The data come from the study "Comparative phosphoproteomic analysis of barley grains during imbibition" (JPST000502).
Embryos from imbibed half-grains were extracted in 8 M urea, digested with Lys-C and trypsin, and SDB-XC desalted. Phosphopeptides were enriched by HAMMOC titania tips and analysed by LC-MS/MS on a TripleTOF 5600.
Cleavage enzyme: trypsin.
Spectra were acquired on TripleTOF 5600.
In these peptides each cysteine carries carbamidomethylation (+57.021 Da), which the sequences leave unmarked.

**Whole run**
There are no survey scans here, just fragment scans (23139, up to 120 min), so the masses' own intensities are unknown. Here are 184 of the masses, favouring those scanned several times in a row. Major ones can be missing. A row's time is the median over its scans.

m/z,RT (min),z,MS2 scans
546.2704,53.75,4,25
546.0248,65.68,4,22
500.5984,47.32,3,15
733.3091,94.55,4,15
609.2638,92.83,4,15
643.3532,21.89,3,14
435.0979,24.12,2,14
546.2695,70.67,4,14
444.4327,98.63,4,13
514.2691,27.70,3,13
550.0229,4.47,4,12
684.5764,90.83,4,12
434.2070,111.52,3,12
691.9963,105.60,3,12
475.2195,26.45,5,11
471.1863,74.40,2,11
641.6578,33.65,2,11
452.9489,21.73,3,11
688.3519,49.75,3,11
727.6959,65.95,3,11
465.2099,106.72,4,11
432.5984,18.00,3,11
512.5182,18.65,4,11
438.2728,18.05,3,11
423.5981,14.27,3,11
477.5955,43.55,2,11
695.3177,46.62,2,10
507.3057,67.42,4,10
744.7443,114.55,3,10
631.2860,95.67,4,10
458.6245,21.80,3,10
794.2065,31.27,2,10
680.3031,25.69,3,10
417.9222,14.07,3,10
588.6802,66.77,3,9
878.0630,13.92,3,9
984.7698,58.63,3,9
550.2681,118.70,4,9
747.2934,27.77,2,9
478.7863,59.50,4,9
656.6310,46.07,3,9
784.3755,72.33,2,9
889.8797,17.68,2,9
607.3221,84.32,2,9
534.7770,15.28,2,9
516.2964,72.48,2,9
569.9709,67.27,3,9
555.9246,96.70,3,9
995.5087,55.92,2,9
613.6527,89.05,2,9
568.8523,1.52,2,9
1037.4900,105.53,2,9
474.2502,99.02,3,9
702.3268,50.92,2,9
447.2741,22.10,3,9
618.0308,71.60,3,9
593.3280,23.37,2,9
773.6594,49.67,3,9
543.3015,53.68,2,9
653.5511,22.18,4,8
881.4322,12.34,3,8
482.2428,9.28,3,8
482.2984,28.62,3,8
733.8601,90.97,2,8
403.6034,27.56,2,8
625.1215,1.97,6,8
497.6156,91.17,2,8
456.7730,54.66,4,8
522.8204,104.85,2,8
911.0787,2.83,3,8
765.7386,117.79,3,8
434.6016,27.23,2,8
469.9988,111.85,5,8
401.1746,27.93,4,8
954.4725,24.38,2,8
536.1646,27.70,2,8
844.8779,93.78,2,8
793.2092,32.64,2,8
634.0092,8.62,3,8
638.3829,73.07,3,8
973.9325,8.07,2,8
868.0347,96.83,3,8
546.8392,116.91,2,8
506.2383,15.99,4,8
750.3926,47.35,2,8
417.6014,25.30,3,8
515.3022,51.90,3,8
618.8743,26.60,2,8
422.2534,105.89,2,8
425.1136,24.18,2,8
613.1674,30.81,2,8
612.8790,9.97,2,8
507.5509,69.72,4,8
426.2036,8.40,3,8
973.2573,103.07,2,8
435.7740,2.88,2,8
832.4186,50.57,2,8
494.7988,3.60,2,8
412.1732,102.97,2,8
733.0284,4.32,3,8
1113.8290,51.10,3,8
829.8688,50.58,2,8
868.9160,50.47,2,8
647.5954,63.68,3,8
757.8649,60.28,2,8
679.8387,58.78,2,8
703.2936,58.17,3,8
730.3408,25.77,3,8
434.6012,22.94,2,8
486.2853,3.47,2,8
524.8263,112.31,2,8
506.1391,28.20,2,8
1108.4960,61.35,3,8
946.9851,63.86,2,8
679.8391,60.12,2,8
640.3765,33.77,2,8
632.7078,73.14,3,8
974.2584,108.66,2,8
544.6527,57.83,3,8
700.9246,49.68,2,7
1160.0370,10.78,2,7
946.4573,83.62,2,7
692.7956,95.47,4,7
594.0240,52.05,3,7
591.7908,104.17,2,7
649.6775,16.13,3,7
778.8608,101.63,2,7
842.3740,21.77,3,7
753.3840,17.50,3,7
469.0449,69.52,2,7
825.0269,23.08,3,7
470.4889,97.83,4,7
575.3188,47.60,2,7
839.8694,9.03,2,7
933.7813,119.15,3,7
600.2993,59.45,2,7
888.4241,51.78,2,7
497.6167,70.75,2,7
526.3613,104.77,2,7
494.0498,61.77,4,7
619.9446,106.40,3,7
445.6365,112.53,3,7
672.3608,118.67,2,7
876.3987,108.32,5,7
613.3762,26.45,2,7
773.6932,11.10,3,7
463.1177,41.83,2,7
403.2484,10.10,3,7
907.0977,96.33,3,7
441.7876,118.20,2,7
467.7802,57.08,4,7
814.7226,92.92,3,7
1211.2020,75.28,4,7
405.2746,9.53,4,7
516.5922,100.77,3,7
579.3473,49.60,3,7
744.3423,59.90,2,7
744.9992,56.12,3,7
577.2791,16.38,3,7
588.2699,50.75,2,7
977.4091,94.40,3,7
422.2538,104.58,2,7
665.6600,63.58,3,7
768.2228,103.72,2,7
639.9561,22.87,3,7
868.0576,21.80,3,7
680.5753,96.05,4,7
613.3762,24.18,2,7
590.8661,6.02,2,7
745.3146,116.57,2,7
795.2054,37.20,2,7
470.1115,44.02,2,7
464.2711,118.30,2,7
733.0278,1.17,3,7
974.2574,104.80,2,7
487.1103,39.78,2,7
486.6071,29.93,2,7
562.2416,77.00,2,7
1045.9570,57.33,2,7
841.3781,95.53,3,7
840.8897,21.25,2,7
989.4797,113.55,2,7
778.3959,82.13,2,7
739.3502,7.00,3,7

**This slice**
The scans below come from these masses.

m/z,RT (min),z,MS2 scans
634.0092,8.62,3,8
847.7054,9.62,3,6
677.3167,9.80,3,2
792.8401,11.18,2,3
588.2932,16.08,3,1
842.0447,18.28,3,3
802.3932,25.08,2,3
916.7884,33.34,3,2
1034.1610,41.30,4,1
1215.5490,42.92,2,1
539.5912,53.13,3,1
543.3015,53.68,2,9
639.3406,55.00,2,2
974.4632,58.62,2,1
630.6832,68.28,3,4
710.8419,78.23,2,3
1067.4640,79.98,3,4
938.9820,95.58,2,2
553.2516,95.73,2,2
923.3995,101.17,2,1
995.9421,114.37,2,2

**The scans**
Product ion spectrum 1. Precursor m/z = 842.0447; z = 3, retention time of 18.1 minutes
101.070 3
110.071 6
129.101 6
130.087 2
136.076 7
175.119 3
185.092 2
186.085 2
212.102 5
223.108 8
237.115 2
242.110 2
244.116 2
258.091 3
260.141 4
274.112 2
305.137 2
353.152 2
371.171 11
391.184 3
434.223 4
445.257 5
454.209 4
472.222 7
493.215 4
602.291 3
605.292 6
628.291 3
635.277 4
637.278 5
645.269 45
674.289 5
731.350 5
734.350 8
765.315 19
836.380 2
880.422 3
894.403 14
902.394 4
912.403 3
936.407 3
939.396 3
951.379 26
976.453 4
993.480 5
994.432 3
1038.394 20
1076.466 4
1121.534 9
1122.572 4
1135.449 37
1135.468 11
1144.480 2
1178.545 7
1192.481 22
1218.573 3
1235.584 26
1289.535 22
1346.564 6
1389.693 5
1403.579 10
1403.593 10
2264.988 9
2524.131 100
Putative IDs: {"MKPCLTYVQGGPGPSGECCNGVR": "confident"}
Peaks accounted for: 175.119 [y1], 445.257 [y4], 605.292 [y5], 765.315 [y6], 951.379 [y8], 1038.394 [y9], 1135.468 [y10], 1192.481 [y11], 1289.535 [y12], 645.269 [y12²⁺], 1346.564 [y13], 1403.579 [y14], 2264.988 [y21], 260.141 [b2], 731.350 [b6], 993.480 [b8], 1121.534 [b9], 1235.584 [b11], 880.422 [b17²⁺], 939.396 [y18-NH3²⁺], 976.453 [b8-NH3], 1218.573 [b11-NH3], 836.380 [precursor-NH3³⁺], 2524.131 [precursor], 185.092 [internal PS], 212.102 [internal GGP], 258.091 [internal PC], 371.171 [internal PCL], 472.222 [internal PCLT], 734.350 [internal PCLTYV], 101.070 [imm(Q)], 136.076 [imm(Y)]

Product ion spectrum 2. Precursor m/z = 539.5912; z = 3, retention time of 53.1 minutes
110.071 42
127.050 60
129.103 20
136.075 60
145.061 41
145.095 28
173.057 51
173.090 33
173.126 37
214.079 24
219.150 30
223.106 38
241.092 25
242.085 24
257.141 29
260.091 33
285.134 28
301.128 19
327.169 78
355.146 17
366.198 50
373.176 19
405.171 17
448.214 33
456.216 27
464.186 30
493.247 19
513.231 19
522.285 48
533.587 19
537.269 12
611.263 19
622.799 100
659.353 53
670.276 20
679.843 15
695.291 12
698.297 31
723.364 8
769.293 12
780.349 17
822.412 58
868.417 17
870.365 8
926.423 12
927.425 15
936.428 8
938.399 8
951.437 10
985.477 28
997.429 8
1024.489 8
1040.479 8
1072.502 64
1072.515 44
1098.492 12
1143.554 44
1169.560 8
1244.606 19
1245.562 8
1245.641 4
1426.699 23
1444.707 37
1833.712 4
Putative IDs: {"GDSLTASYYHFVEK": "confident"}
Peaks accounted for: 522.285 [y4], 659.353 [y5], 822.412 [y6], 985.477 [y7], 493.247 [y7²⁺], 1072.515 [y8], 1143.554 [y9], 1244.606 [y10], 622.799 [y10²⁺], 1444.707 [y12], 173.057 [b2], 260.091 [b3], 373.176 [b4], 129.103 [y1-H2O], 1426.699 [y12-H2O], 456.216 [b5-H2O], 145.061 [a2], 533.587 [precursor-H2O³⁺], 257.141 [internal HF-CO], 285.134 [internal HF], 611.263 [internal YYHF], 110.071 [imm(H)], 136.075 [imm(Y)]

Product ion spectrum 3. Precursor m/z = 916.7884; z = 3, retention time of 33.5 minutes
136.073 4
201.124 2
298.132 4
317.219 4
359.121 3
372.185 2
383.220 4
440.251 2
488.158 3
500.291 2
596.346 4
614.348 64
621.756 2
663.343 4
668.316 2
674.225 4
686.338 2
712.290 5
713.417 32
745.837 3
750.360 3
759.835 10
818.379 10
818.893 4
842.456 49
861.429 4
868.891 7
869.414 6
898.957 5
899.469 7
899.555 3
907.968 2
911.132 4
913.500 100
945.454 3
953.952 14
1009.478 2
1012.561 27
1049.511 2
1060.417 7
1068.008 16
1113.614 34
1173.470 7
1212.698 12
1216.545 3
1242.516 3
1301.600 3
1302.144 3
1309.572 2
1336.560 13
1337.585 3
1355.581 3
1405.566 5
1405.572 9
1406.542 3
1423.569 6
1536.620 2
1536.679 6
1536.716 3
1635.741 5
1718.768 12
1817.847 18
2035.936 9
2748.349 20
Putative IDs: {"NDEEDAKEELYSLVTVAEVPAEGLK": "confident"}
Peaks accounted for: 317.219 [y3], 614.348 [y6], 713.417 [y7], 842.456 [y8], 913.500 [y9], 1012.561 [y10], 1113.614 [y11], 1212.698 [y12], 359.121 [b3], 488.158 [b4], 674.225 [b6], 1060.417 [b9], 1173.470 [b10], 1336.560 [b11], 1423.569 [b12], 712.290 [b12²⁺], 1536.679 [b13], 1635.741 [b14], 818.379 [b14²⁺], 868.891 [b15²⁺], 953.952 [b17²⁺], 2035.936 [b18], 1068.008 [b19²⁺], 1301.600 [b24²⁺], 596.346 [y6-H2O], 1405.572 [b12-H2O], 1406.542 [b12-NH3], 759.835 [b13-H2O²⁺], 1718.768 [b15-H2O], 1817.847 [b16-H2O], 945.454 [b17-NH3²⁺], 1009.478 [b18-H2O²⁺], 2748.349 [precursor], 201.124 [internal SL], 136.073 [imm(Y)]

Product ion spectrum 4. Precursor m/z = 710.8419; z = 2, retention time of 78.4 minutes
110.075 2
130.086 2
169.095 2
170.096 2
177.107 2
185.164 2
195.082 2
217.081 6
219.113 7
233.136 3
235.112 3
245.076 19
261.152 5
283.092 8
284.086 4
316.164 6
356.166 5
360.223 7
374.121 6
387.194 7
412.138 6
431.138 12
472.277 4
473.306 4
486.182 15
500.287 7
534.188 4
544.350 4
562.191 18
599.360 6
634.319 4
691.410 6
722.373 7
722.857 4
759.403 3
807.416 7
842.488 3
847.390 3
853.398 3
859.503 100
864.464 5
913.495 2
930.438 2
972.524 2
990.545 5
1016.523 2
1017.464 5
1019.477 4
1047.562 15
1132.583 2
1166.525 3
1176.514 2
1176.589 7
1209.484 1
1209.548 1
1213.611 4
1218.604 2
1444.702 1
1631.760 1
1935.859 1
Putative IDs: {"DEEGMPAFALVNK": "confident"}
Peaks accounted for: 261.152 [y2], 360.223 [y3], 473.306 [y4], 544.350 [y5], 691.410 [y6], 859.503 [y8], 990.545 [y9], 1047.562 [y10], 1176.589 [y11], 245.076 [b2], 374.121 [b3], 431.138 [b4], 130.086 [y1-NH3], 842.488 [y8-NH3], 217.081 [a2], 169.095 [internal PA], 219.113 [internal AF], 316.164 [internal PAF], 500.287 [internal PAFAL]

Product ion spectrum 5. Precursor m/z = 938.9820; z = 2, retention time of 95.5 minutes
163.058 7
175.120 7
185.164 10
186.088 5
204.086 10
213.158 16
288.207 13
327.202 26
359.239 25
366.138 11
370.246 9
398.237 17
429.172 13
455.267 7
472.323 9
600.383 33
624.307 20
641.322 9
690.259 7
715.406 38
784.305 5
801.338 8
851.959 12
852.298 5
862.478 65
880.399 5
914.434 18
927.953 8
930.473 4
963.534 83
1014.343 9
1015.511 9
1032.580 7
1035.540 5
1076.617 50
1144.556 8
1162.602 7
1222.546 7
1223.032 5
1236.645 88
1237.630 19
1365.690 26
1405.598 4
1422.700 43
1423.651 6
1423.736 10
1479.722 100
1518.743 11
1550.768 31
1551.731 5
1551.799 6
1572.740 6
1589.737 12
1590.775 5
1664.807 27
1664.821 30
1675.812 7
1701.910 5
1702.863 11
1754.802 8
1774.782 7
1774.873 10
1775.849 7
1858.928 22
Putative IDs: {"IVNAGGECLTFDQLALR": "confident"}
Peaks accounted for: 175.120 [y1], 288.207 [y2], 359.239 [y3], 472.323 [y4], 600.383 [y5], 715.406 [y6], 862.478 [y7], 963.534 [y8], 1076.617 [y9], 1236.645 [y10], 1365.690 [y11], 1422.700 [y12], 1479.722 [y13], 1550.768 [y14], 1664.807 [y15], 213.158 [b2], 327.202 [b3], 398.237 [b4], 455.267 [b5], 641.322 [b7], 914.434 [b9], 1518.743 [b14], 1589.737 [b15], 1702.863 [b16], 624.307 [b7-NH3], 1144.556 [b11-H2O], 1572.740 [b15-NH3], 185.164 [a2], 370.246 [a4], 930.473 [precursor-NH3²⁺], 186.088 [internal NA]

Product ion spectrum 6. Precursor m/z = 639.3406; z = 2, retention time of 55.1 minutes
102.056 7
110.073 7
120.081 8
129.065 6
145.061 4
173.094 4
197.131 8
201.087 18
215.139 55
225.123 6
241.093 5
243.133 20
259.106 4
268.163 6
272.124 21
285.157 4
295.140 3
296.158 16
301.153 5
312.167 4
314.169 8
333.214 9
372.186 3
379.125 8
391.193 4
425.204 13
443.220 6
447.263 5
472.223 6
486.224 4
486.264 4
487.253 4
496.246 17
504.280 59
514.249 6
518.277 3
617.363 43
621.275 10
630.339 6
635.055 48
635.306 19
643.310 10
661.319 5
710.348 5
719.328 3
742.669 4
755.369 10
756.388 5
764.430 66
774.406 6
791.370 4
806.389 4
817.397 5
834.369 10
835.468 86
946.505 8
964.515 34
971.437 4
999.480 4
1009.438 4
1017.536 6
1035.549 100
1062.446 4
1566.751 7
Putative IDs: {"EIAEAFLGNSVK": "confident"}
Peaks accounted for: 333.214 [y3], 447.263 [y4], 504.280 [y5], 617.363 [y6], 764.430 [y7], 835.468 [y8], 964.515 [y9], 1035.549 [y10], 518.277 [y10²⁺], 243.133 [b2], 314.169 [b3], 443.220 [b4], 514.249 [b5], 661.319 [b6], 774.406 [b7], 486.264 [y5-H2O], 487.253 [y5-NH3], 946.505 [y9-H2O], 1017.536 [y10-H2O], 225.123 [b2-H2O], 296.158 [b3-H2O], 425.204 [b4-H2O], 496.246 [b5-H2O], 643.310 [b6-H2O], 756.388 [b7-H2O], 102.056 [a1], 215.139 [a2], 630.339 [precursor-H2O²⁺], 201.087 [internal AE], 241.093 [internal GNS-H2O], 259.106 [internal GNS], 272.124 [internal AEA], 285.157 [internal LGN], 301.153 [internal NSV], 372.186 [internal LGNS], 120.081 [imm(F)]

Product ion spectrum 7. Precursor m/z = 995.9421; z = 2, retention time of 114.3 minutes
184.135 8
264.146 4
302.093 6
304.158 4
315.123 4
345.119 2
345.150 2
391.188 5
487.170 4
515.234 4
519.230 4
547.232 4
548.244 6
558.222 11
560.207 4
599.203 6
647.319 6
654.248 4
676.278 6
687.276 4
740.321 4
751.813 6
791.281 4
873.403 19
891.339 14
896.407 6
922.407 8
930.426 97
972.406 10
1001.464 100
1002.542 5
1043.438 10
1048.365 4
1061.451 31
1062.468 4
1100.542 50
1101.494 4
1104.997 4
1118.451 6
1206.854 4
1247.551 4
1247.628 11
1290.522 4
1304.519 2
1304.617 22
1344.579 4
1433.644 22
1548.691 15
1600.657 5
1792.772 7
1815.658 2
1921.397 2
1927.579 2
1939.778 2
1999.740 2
Putative IDs: {"AQDQDEGFVAGPEQQSRE": "confident"}
Peaks accounted for: 304.158 [y2], 391.188 [y3], 647.319 [y5], 873.403 [y7], 930.426 [y8], 1001.464 [y9], 1100.542 [y10], 1304.617 [y12], 1433.644 [y13], 1548.691 [y14], 896.407 [y16²⁺], 558.222 [b5], 891.339 [b8], 1061.451 [b10], 1344.579 [b13], 1600.657 [b15], 922.407 [b17²⁺], 972.406 [b9-H2O], 1043.438 [b10-H2O]

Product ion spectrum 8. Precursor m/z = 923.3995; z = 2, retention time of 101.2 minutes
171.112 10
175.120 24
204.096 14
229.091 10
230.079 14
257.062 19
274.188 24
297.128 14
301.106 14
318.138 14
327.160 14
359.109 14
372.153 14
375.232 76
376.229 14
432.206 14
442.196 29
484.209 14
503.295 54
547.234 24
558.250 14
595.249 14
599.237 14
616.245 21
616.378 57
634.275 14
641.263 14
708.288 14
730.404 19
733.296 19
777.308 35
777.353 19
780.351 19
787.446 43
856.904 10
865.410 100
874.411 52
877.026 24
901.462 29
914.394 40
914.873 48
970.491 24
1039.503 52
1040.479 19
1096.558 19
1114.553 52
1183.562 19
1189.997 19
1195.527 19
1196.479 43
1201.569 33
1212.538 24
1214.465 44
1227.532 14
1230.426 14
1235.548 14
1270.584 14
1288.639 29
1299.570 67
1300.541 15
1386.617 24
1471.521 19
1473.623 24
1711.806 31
Putative IDs: {"GLSDSSSGSS(ph)NGNLQTVR": "likely", "GLSDSSSGS(ph)SNGNLQTVR": "unlikely"}
Peaks accounted for, taking the likeliest candidate: 175.120 [y1], 274.188 [y2], 375.232 [y3], 503.295 [y4], 616.378 [y5], 787.446 [y7], 1212.538 [y11], 1299.570 [y12], 1386.617 [y13], 1473.623 [y14], 171.112 [b2], 547.234 [b6], 634.275 [b7], 1230.426 [b13], 970.491 [y9-H3PO4], 1114.553 [y11-H3PO4], 1195.527 [y11-NH3], 1201.569 [y12-H3PO4], 1288.639 [y13-H3PO4], 442.196 [b5-H2O], 616.245 [b7-H2O], 874.411 [precursor-H3PO4²⁺], 914.394 [precursor-H2O²⁺], 914.873 [precursor-NH3²⁺]

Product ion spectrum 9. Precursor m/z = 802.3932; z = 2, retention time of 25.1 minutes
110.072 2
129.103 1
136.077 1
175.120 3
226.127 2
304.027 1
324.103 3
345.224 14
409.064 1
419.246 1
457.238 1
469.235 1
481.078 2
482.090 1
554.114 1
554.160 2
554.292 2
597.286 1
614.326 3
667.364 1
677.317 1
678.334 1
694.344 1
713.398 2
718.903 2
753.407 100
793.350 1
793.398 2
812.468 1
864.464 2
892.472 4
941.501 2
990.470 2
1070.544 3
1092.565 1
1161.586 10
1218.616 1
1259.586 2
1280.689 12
Putative IDs: {"S(ph)RPIEEVVPGDGIR": "confident"}
Peaks accounted for: 175.120 [y1], 345.224 [y3], 614.326 [y6], 713.398 [y7], 812.468 [y8], 941.501 [y9], 1070.544 [y10], 1280.689 [y12], 718.903 [y13²⁺], 324.103 [b2], 990.470 [b8], 1259.586 [b11], 226.127 [b2-H3PO4], 694.344 [b6-H3PO4], 892.472 [b8-H3PO4], 1161.586 [b11-H3PO4], 1218.616 [b12-H3PO4], 753.407 [precursor-H3PO4²⁺], 793.398 [precursor-H2O²⁺], 469.235 [internal PIEE], 667.364 [internal PIEEVV]

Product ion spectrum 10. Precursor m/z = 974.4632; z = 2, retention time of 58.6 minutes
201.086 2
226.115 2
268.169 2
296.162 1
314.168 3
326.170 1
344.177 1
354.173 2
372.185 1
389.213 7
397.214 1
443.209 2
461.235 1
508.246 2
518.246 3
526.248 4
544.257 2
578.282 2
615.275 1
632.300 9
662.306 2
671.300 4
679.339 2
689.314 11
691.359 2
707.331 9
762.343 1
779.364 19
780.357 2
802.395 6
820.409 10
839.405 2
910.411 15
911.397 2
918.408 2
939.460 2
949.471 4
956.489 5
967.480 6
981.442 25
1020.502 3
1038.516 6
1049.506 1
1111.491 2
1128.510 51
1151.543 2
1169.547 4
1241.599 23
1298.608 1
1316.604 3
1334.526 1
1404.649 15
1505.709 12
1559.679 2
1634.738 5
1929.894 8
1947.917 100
Putative IDs: {"EALETYIFAMFNENQK": "confident"}
Peaks accounted for: 389.213 [y3], 632.300 [y5], 779.364 [y6], 910.411 [y7], 981.442 [y8], 1128.510 [y9], 1241.599 [y10], 1404.649 [y11], 1505.709 [y12], 1634.738 [y13], 201.086 [b2], 314.168 [b3], 443.209 [b4], 544.257 [b5], 707.331 [b6], 820.409 [b7], 967.480 [b8], 1038.516 [b9], 1169.547 [b10], 1316.604 [b11], 1559.679 [b13], 372.185 [y3-NH3], 615.275 [y5-NH3], 762.343 [y6-NH3], 1111.491 [y9-NH3], 296.162 [b3-H2O], 526.248 [b5-H2O], 689.314 [b6-H2O], 802.395 [b7-H2O], 949.471 [b8-H2O], 1020.502 [b9-H2O], 1151.543 [b10-H2O], 1298.608 [b11-H2O], 1947.917 [precursor], 326.170 [internal LET-H2O], 344.177 [internal LET]

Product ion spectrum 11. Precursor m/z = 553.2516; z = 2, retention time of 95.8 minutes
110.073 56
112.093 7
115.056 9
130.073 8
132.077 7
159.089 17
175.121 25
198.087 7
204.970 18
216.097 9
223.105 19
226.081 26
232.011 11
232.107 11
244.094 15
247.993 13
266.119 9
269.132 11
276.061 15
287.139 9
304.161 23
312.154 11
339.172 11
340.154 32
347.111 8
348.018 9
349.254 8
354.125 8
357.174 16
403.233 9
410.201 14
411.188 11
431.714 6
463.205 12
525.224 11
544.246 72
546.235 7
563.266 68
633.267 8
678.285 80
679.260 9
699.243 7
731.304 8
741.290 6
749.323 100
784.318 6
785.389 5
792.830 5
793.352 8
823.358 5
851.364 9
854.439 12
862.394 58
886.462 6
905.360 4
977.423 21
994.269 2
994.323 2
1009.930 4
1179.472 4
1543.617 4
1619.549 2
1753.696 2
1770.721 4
Putative IDs: {"QDLADCVER": "confident"}
Peaks accounted for: 175.121 [y1], 304.161 [y2], 403.233 [y3], 563.266 [y4], 678.285 [y5], 749.323 [y6], 862.394 [y7], 431.714 [y7²⁺], 977.423 [y8], 244.094 [b2], 357.174 [b3], 287.139 [y2-NH3], 546.235 [y4-NH3], 731.304 [y6-H2O], 226.081 [b2-H2O], 339.172 [b3-H2O], 340.154 [b3-NH3], 410.201 [b4-H2O], 411.188 [b4-NH3], 525.224 [b5-H2O], 784.318 [b7-H2O], 216.097 [a2], 544.246 [precursor-H2O²⁺]

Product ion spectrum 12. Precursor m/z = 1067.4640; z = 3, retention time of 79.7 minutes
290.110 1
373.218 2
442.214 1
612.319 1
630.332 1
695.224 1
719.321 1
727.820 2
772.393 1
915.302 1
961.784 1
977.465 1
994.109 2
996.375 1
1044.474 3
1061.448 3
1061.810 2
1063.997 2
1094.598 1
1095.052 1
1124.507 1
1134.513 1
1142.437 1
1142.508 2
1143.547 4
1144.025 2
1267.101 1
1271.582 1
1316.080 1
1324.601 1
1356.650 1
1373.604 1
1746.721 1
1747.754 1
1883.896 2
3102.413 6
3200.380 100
Putative IDs: {"GYSFDDDDPFGTGPFKPSKPSTETSS(ph)PTR": "possible", "GYSFDDDDPFGTGPFKPSKPSTETS(ph)SPTR": "unlikely", "GYSFDDDDPFGTGPFKPSKPSTET(ph)SSPTR": "unlikely"}
Peaks accounted for, taking the likeliest candidate: 373.218 [y3], 727.820 [y13²⁺], 1883.896 [y17], 1143.547 [y21²⁺], 1316.080 [y24²⁺], 1373.604 [y25²⁺], 915.302 [b8], 1746.721 [b16], 630.332 [y6-H3PO4], 1356.650 [y13-H3PO4], 719.321 [y13-NH3²⁺], 1267.101 [y24-H3PO4²⁺], 1324.601 [y25-H3PO4²⁺], 290.110 [b3-H2O], 1061.448 [precursor-H2O³⁺], 3200.380 [precursor]

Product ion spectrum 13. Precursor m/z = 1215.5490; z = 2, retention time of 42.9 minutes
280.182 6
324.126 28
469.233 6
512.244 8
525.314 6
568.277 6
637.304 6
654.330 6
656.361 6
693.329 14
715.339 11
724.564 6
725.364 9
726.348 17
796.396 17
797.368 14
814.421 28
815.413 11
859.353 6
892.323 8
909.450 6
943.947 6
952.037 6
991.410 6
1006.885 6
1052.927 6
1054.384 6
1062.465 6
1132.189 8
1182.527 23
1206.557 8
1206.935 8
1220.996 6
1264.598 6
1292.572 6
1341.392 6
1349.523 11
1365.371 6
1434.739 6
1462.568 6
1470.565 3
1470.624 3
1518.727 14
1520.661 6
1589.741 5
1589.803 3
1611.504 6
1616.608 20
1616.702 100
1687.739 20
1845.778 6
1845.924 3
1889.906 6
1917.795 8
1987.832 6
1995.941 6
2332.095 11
Putative IDs: {"VAANSAASAAPGLS(ph)PSSSMGSLSSDK": "probable"}
Peaks accounted for: 693.329 [y7], 1182.527 [y12], 1349.523 [y13], 1616.702 [y16], 1687.739 [y17], 1845.778 [y19], 1987.832 [y21], 814.421 [b10], 1518.727 [y16-H3PO4], 1589.741 [y17-H3PO4], 1889.906 [y21-H3PO4], 568.277 [b7-NH3], 654.330 [b8-H2O], 725.364 [b9-H2O], 726.348 [b9-NH3], 796.396 [b10-H2O], 797.368 [b10-NH3], 1206.557 [precursor-H2O²⁺]

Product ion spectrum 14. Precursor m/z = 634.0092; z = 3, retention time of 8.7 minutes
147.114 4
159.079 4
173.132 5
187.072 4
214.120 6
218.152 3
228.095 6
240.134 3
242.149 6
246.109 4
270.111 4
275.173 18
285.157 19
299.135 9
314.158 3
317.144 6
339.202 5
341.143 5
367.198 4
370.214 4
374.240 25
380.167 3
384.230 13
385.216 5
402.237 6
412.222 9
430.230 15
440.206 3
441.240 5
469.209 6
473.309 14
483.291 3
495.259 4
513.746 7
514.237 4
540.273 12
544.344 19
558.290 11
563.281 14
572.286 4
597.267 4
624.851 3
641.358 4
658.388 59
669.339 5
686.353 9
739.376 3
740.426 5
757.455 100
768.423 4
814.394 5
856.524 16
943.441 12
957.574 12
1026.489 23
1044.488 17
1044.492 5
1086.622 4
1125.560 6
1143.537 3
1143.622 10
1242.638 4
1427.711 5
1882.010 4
Putative IDs: {"TGSALQQAGETVVNAVVGAK": "confident"}
Peaks accounted for: 147.114 [y1], 218.152 [y2], 275.173 [y3], 374.240 [y4], 473.309 [y5], 544.344 [y6], 658.388 [y7], 757.455 [y8], 856.524 [y9], 957.574 [y10], 1086.622 [y11], 1143.622 [y12], 159.079 [b2], 246.109 [b3], 317.144 [b4], 430.230 [b5], 558.290 [b6], 686.353 [b7], 814.394 [b9], 943.441 [b10], 1044.492 [b11], 1242.638 [b13], 1427.711 [b15], 641.358 [y7-NH3], 740.426 [y8-NH3], 228.095 [b3-H2O], 299.135 [b4-H2O], 412.222 [b5-H2O], 540.273 [b6-H2O], 739.376 [b8-H2O], 1026.489 [b11-H2O], 1125.560 [b12-H2O], 402.237 [a5], 187.072 [internal GE], 214.120 [internal VN], 242.149 [internal LQ], 285.157 [internal VNA]

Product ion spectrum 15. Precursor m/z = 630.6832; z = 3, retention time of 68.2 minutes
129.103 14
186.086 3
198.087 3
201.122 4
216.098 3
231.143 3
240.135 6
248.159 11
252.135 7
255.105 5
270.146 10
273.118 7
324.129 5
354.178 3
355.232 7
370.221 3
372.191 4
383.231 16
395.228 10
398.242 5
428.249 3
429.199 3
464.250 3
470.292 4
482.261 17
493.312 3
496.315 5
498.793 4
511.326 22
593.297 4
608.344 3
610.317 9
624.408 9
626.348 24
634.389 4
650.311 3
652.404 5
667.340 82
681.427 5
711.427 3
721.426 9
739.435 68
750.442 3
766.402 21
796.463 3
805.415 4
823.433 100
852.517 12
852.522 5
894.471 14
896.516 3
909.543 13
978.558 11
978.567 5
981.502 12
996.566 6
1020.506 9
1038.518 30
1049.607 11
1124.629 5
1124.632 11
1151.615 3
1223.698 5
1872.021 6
Putative IDs: {"DIKPTALIGSAGVGQSFTK": "confident"}
Peaks accounted for: 248.159 [y2], 395.228 [y3], 482.261 [y4], 610.317 [y5], 667.340 [y6], 766.402 [y7], 823.433 [y8], 894.471 [y9], 981.502 [y10], 1038.518 [y11], 1151.615 [y12], 626.348 [b6], 739.435 [b7], 370.221 [b7²⁺], 852.517 [b8], 909.543 [b9], 996.566 [b10], 498.793 [b10²⁺], 1124.632 [b12], 1223.698 [b13], 129.103 [y1-H2O], 464.250 [y4-H2O], 593.297 [y5-NH3], 650.311 [y6-NH3], 805.415 [y8-H2O], 1020.506 [y11-H2O], 608.344 [b6-H2O], 721.426 [b7-H2O], 978.558 [b10-H2O], 1049.607 [b11-H2O], 201.122 [a2], 186.086 [internal GQ], 198.087 [internal QS-H2O], 216.098 [internal QS], 252.135 [internal PTA-H2O], 270.146 [internal PTA], 273.118 [internal GQS], 355.232 [internal ALIG], 372.191 [internal VGQS], 383.231 [internal PTAL], 398.242 [internal KPTA], 496.315 [internal PTALI]

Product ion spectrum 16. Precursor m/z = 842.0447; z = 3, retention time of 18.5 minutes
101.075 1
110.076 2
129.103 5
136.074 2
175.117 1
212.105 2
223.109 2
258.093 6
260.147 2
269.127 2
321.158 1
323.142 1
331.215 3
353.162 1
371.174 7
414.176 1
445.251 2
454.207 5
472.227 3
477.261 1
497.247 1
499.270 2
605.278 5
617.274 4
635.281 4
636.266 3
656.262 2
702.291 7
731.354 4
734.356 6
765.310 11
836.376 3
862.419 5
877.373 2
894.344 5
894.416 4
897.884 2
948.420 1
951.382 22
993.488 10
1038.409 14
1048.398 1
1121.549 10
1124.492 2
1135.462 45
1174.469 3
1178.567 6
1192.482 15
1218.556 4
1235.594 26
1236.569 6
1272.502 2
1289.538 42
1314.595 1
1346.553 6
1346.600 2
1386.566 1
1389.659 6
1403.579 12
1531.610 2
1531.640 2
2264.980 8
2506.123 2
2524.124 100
Same precursor as scan 1 and at about the same time. Recurring here: that scan's y8, y9, y10, y11, y12, y13, y14 and y21.
Putative IDs: {"MKPCLTYVQGGPGPSGECCNGVR": "confident"}
Peaks accounted for: 175.117 [y1], 445.251 [y4], 605.278 [y5], 765.310 [y6], 894.344 [y7], 951.382 [y8], 1038.409 [y9], 1135.462 [y10], 1192.482 [y11], 1289.538 [y12], 1346.553 [y13], 1403.579 [y14], 702.291 [y14²⁺], 1531.640 [y15], 2264.980 [y21], 260.147 [b2], 731.354 [b6], 894.416 [b7], 993.488 [b8], 497.247 [b8²⁺], 1121.549 [b9], 1178.567 [b10], 1235.594 [b11], 1389.659 [b13], 1174.469 [y11-H2O], 1272.502 [y12-NH3], 636.266 [y12-H2O²⁺], 1386.566 [y14-NH3], 1124.492 [y21-NH3²⁺], 1218.556 [b11-NH3], 836.376 [precursor-NH3³⁺], 2524.124 [precursor], 258.093 [internal PC], 269.127 [internal GGPG], 371.174 [internal PCL], 499.270 [internal KPCL], 635.281 [internal PCLTY], 734.356 [internal PCLTYV], 136.074 [imm(Y)]

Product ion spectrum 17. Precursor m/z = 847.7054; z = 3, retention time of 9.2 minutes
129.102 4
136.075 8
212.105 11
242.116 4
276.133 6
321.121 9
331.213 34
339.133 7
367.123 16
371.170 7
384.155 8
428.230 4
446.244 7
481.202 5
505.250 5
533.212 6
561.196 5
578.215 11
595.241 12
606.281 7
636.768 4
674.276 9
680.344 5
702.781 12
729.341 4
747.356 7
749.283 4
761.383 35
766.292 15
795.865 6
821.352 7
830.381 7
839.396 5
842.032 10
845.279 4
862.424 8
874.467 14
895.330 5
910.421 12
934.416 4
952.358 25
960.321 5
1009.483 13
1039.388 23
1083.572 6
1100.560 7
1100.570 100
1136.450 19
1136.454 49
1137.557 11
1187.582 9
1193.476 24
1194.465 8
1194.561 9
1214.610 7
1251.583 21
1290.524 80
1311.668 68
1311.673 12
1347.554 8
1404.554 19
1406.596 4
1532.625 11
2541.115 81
Putative IDs: {"M(ox)KPCLTYVQGGPGPSGECCN(deam)GVR": "probable"}
Peaks accounted for: 331.213 [y3], 446.244 [y4], 766.292 [y6], 895.330 [y7], 952.358 [y8], 1039.388 [y9], 1136.450 [y10], 1193.476 [y11], 1290.524 [y12], 1347.554 [y13], 674.276 [y13²⁺], 1404.554 [y14], 702.781 [y14²⁺], 1532.625 [y15], 276.133 [b2], 533.212 [b4], 747.356 [b6], 910.421 [b7], 1009.483 [b8], 505.250 [b8²⁺], 1137.557 [b9], 1194.561 [b10], 1251.583 [b11], 749.283 [y6-NH3], 636.768 [y12-H2O²⁺], 729.341 [b6-H2O], 1187.582 [b11-CH4SO], 842.032 [precursor-NH3³⁺], 2541.115 [precursor], 212.105 [internal GGP], 242.116 [internal GPS], 136.075 [imm(Y)]

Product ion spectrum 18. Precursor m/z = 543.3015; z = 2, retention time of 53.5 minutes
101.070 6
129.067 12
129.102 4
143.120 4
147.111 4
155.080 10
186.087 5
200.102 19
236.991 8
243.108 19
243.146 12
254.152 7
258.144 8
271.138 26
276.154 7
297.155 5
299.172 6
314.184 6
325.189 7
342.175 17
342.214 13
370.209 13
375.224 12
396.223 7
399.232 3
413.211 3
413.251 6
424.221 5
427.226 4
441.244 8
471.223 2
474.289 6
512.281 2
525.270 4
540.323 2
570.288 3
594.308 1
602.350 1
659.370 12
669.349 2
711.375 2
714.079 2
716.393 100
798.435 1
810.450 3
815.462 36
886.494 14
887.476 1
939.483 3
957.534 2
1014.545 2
Putative IDs: {"AGAAVGGQVVEK": "confident"}
Peaks accounted for: 147.111 [y1], 276.154 [y2], 375.224 [y3], 474.289 [y4], 602.350 [y5], 659.370 [y6], 716.393 [y7], 815.462 [y8], 886.494 [y9], 957.534 [y10], 1014.545 [y11], 129.067 [b2], 200.102 [b3], 271.138 [b4], 370.209 [b5], 427.226 [b6], 711.375 [b9], 810.450 [b10], 939.483 [b11], 129.102 [y1-H2O], 258.144 [y2-H2O], 798.435 [y8-NH3], 399.232 [y8-H2O²⁺], 594.308 [b8-H2O], 101.070 [a2], 243.146 [a4], 342.214 [a5], 186.087 [internal GQ], 243.108 [internal GGQ], 299.172 [internal GAAV], 342.175 [internal VGGQ]

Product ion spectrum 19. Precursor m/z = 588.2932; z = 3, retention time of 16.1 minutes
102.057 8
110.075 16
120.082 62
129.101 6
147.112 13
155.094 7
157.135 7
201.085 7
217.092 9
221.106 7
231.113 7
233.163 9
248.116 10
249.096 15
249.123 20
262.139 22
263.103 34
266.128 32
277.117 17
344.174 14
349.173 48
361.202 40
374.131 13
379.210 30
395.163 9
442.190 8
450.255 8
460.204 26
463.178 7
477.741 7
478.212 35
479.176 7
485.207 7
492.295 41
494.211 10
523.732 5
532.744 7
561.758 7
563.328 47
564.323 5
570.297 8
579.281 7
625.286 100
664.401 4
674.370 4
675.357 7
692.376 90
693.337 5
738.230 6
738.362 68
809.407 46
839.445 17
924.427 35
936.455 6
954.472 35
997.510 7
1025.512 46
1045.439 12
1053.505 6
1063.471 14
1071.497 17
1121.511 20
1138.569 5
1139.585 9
Putative IDs: {"HQLLAEFDALFESDK": "confident"}
Peaks accounted for: 147.112 [y1], 262.139 [y2], 349.173 [y3], 478.212 [y4], 625.286 [y5], 738.362 [y6], 809.407 [y7], 924.427 [y8], 1071.497 [y9], 266.128 [b2], 379.210 [b3], 492.295 [b4], 563.328 [b5], 692.376 [b6], 839.445 [b7], 954.472 [b8], 477.741 [b8²⁺], 1025.512 [b9], 460.204 [y4-H2O], 1053.505 [y9-H2O], 248.116 [b2-H2O], 249.096 [b2-NH3], 361.202 [b3-H2O], 674.370 [b6-H2O], 675.357 [b6-NH3], 936.455 [b8-H2O], 997.510 [a9], 249.123 [internal EF-CO], 263.103 [internal FD], 277.117 [internal EF], 479.176 [internal FESD], 120.082 [imm(F)]

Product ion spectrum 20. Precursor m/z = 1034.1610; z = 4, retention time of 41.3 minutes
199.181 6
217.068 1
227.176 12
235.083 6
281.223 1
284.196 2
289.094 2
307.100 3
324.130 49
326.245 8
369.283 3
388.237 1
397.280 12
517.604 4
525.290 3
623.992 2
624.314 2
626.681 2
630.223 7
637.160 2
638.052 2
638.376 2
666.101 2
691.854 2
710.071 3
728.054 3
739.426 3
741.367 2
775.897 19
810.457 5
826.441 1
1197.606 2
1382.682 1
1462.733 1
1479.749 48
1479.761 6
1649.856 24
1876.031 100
Putative IDs: unidentified

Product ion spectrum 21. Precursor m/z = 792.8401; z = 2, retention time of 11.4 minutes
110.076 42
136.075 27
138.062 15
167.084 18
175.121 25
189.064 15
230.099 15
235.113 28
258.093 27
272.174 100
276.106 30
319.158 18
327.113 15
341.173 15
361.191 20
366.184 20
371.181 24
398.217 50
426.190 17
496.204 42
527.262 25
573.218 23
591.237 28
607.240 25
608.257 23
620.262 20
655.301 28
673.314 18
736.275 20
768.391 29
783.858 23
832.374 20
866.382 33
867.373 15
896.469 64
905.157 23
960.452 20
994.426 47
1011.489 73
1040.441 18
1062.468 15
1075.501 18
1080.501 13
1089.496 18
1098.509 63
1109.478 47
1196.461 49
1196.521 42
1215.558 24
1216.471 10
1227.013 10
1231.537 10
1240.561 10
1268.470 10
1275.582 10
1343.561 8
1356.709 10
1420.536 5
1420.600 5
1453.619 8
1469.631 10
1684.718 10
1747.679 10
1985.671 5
Putative IDs: {"MGSLSDGALQEGS(ph)PR": "confident"}
Peaks accounted for: 175.121 [y1], 272.174 [y2], 496.204 [y4], 866.382 [y7], 994.426 [y9], 1109.478 [y10], 1196.521 [y11], 655.301 [y12²⁺], 1453.619 [y14], 276.106 [b3], 591.237 [b6], 832.374 [b9], 960.452 [b10], 1089.496 [b11], 398.217 [y4-H3PO4], 527.262 [y5-H3PO4], 736.275 [y6-NH3], 768.391 [y7-H3PO4], 896.469 [y9-H3PO4], 1011.489 [y10-H3PO4], 1098.509 [y11-H3PO4], 258.093 [b3-H2O], 371.181 [b4-H2O], 1215.558 [b13-H3PO4]

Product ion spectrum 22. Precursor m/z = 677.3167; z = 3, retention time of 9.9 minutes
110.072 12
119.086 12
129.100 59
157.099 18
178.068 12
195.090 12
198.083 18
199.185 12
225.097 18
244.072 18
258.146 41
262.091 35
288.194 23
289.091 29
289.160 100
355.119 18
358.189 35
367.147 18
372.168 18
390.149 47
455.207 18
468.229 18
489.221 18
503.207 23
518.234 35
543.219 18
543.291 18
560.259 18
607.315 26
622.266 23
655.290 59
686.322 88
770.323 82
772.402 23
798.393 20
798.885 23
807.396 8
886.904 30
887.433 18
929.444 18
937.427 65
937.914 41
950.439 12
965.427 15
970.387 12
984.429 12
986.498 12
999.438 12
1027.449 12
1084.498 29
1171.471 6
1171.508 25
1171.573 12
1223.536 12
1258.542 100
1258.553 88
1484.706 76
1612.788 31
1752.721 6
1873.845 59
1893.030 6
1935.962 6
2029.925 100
Putative IDs: {"GVTCQLISSTNVDHNN(deam)GGR": "probable"}
Peaks accounted for: 289.160 [y3], 518.234 [y5], 655.290 [y6], 770.323 [y7], 1084.498 [y10], 1171.508 [y11], 1258.542 [y12], 686.322 [y13²⁺], 1484.706 [y14], 1612.788 [y15], 886.904 [y16²⁺], 1873.845 [y17], 937.427 [y17²⁺], 157.099 [b2], 258.146 [b3], 772.402 [b7], 965.427 [y9-H2O], 929.444 [b9-NH3], 129.100 [a2], 2029.925 [precursor], 110.072 [imm(H)]

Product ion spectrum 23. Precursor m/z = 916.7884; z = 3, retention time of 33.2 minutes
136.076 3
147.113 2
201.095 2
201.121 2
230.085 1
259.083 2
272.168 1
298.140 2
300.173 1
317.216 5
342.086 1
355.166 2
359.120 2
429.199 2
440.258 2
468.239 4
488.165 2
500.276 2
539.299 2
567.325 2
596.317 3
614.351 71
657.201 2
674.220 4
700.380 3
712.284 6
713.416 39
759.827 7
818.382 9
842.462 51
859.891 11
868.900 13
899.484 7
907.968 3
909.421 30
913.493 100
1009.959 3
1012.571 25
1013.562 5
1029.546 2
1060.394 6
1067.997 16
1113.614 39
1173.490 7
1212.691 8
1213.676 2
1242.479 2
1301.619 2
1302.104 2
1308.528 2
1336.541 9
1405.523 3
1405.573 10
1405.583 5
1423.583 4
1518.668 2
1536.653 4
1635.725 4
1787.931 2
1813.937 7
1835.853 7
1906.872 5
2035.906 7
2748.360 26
The same precursor as scan 3 and at about the same time. The peaks in common include that scan's y3, y6, y7, y8, y9, y10, y11 and y12.
Putative IDs: {"NDEEDAKEELYSLVTVAEVPAEGLK": "confident"}
Peaks accounted for: 147.113 [y1], 317.216 [y3], 614.351 [y6], 713.416 [y7], 842.462 [y8], 913.493 [y9], 1012.571 [y10], 1113.614 [y11], 1212.691 [y12], 359.120 [b3], 488.165 [b4], 674.220 [b6], 1060.394 [b9], 1173.490 [b10], 1336.541 [b11], 1423.583 [b12], 712.284 [b12²⁺], 1536.653 [b13], 1635.725 [b14], 818.382 [b14²⁺], 868.900 [b15²⁺], 1835.853 [b16], 1906.872 [b17], 2035.906 [b18], 1067.997 [b19²⁺], 1301.619 [b24²⁺], 500.276 [y5-NH3], 1029.546 [y19-NH3²⁺], 342.086 [b3-NH3], 657.201 [b6-NH3], 1405.573 [b12-H2O], 1518.668 [b13-H2O], 759.827 [b13-H2O²⁺], 859.891 [b15-H2O²⁺], 909.421 [b16-H2O²⁺], 1009.959 [b18-NH3²⁺], 201.121 [internal SL], 298.140 [internal PAE], 136.076 [imm(Y)]

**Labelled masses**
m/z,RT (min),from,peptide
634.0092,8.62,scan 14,TGSALQQAGETVVNAVVGAK
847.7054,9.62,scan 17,M(ox)KPCLTYVQGGPGPSGECCN(deam)GVR
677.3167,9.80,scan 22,GVTCQLISSTNVDHNN(deam)GGR
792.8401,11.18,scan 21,MGSLSDGALQEGS(ph)PR
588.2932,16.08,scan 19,HQLLAEFDALFESDK
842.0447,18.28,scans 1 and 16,MKPCLTYVQGGPGPSGECCNGVR
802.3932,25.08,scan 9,S(ph)RPIEEVVPGDGIR
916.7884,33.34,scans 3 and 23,NDEEDAKEELYSLVTVAEVPAEGLK
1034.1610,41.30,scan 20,unlabelled
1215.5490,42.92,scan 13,VAANSAASAAPGLS(ph)PSSSMGSLSSDK
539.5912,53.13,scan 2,GDSLTASYYHFVEK
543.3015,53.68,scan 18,AGAAVGGQVVEK
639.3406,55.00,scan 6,EIAEAFLGNSVK
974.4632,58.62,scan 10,EALETYIFAMFNENQK
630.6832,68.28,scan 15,DIKPTALIGSAGVGQSFTK
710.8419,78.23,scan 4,DEEGMPAFALVNK
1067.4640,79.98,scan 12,GYSFDDDDPFGTGPFKPSKPSTETSS(ph)PTR (uncertain)
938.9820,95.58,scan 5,IVNAGGECLTFDQLALR
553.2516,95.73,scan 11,QDLADCVER
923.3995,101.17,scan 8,GLSDSSSGSS(ph)NGNLQTVR (site uncertain)
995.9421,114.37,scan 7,AQDQDEGFVAGPEQQSRE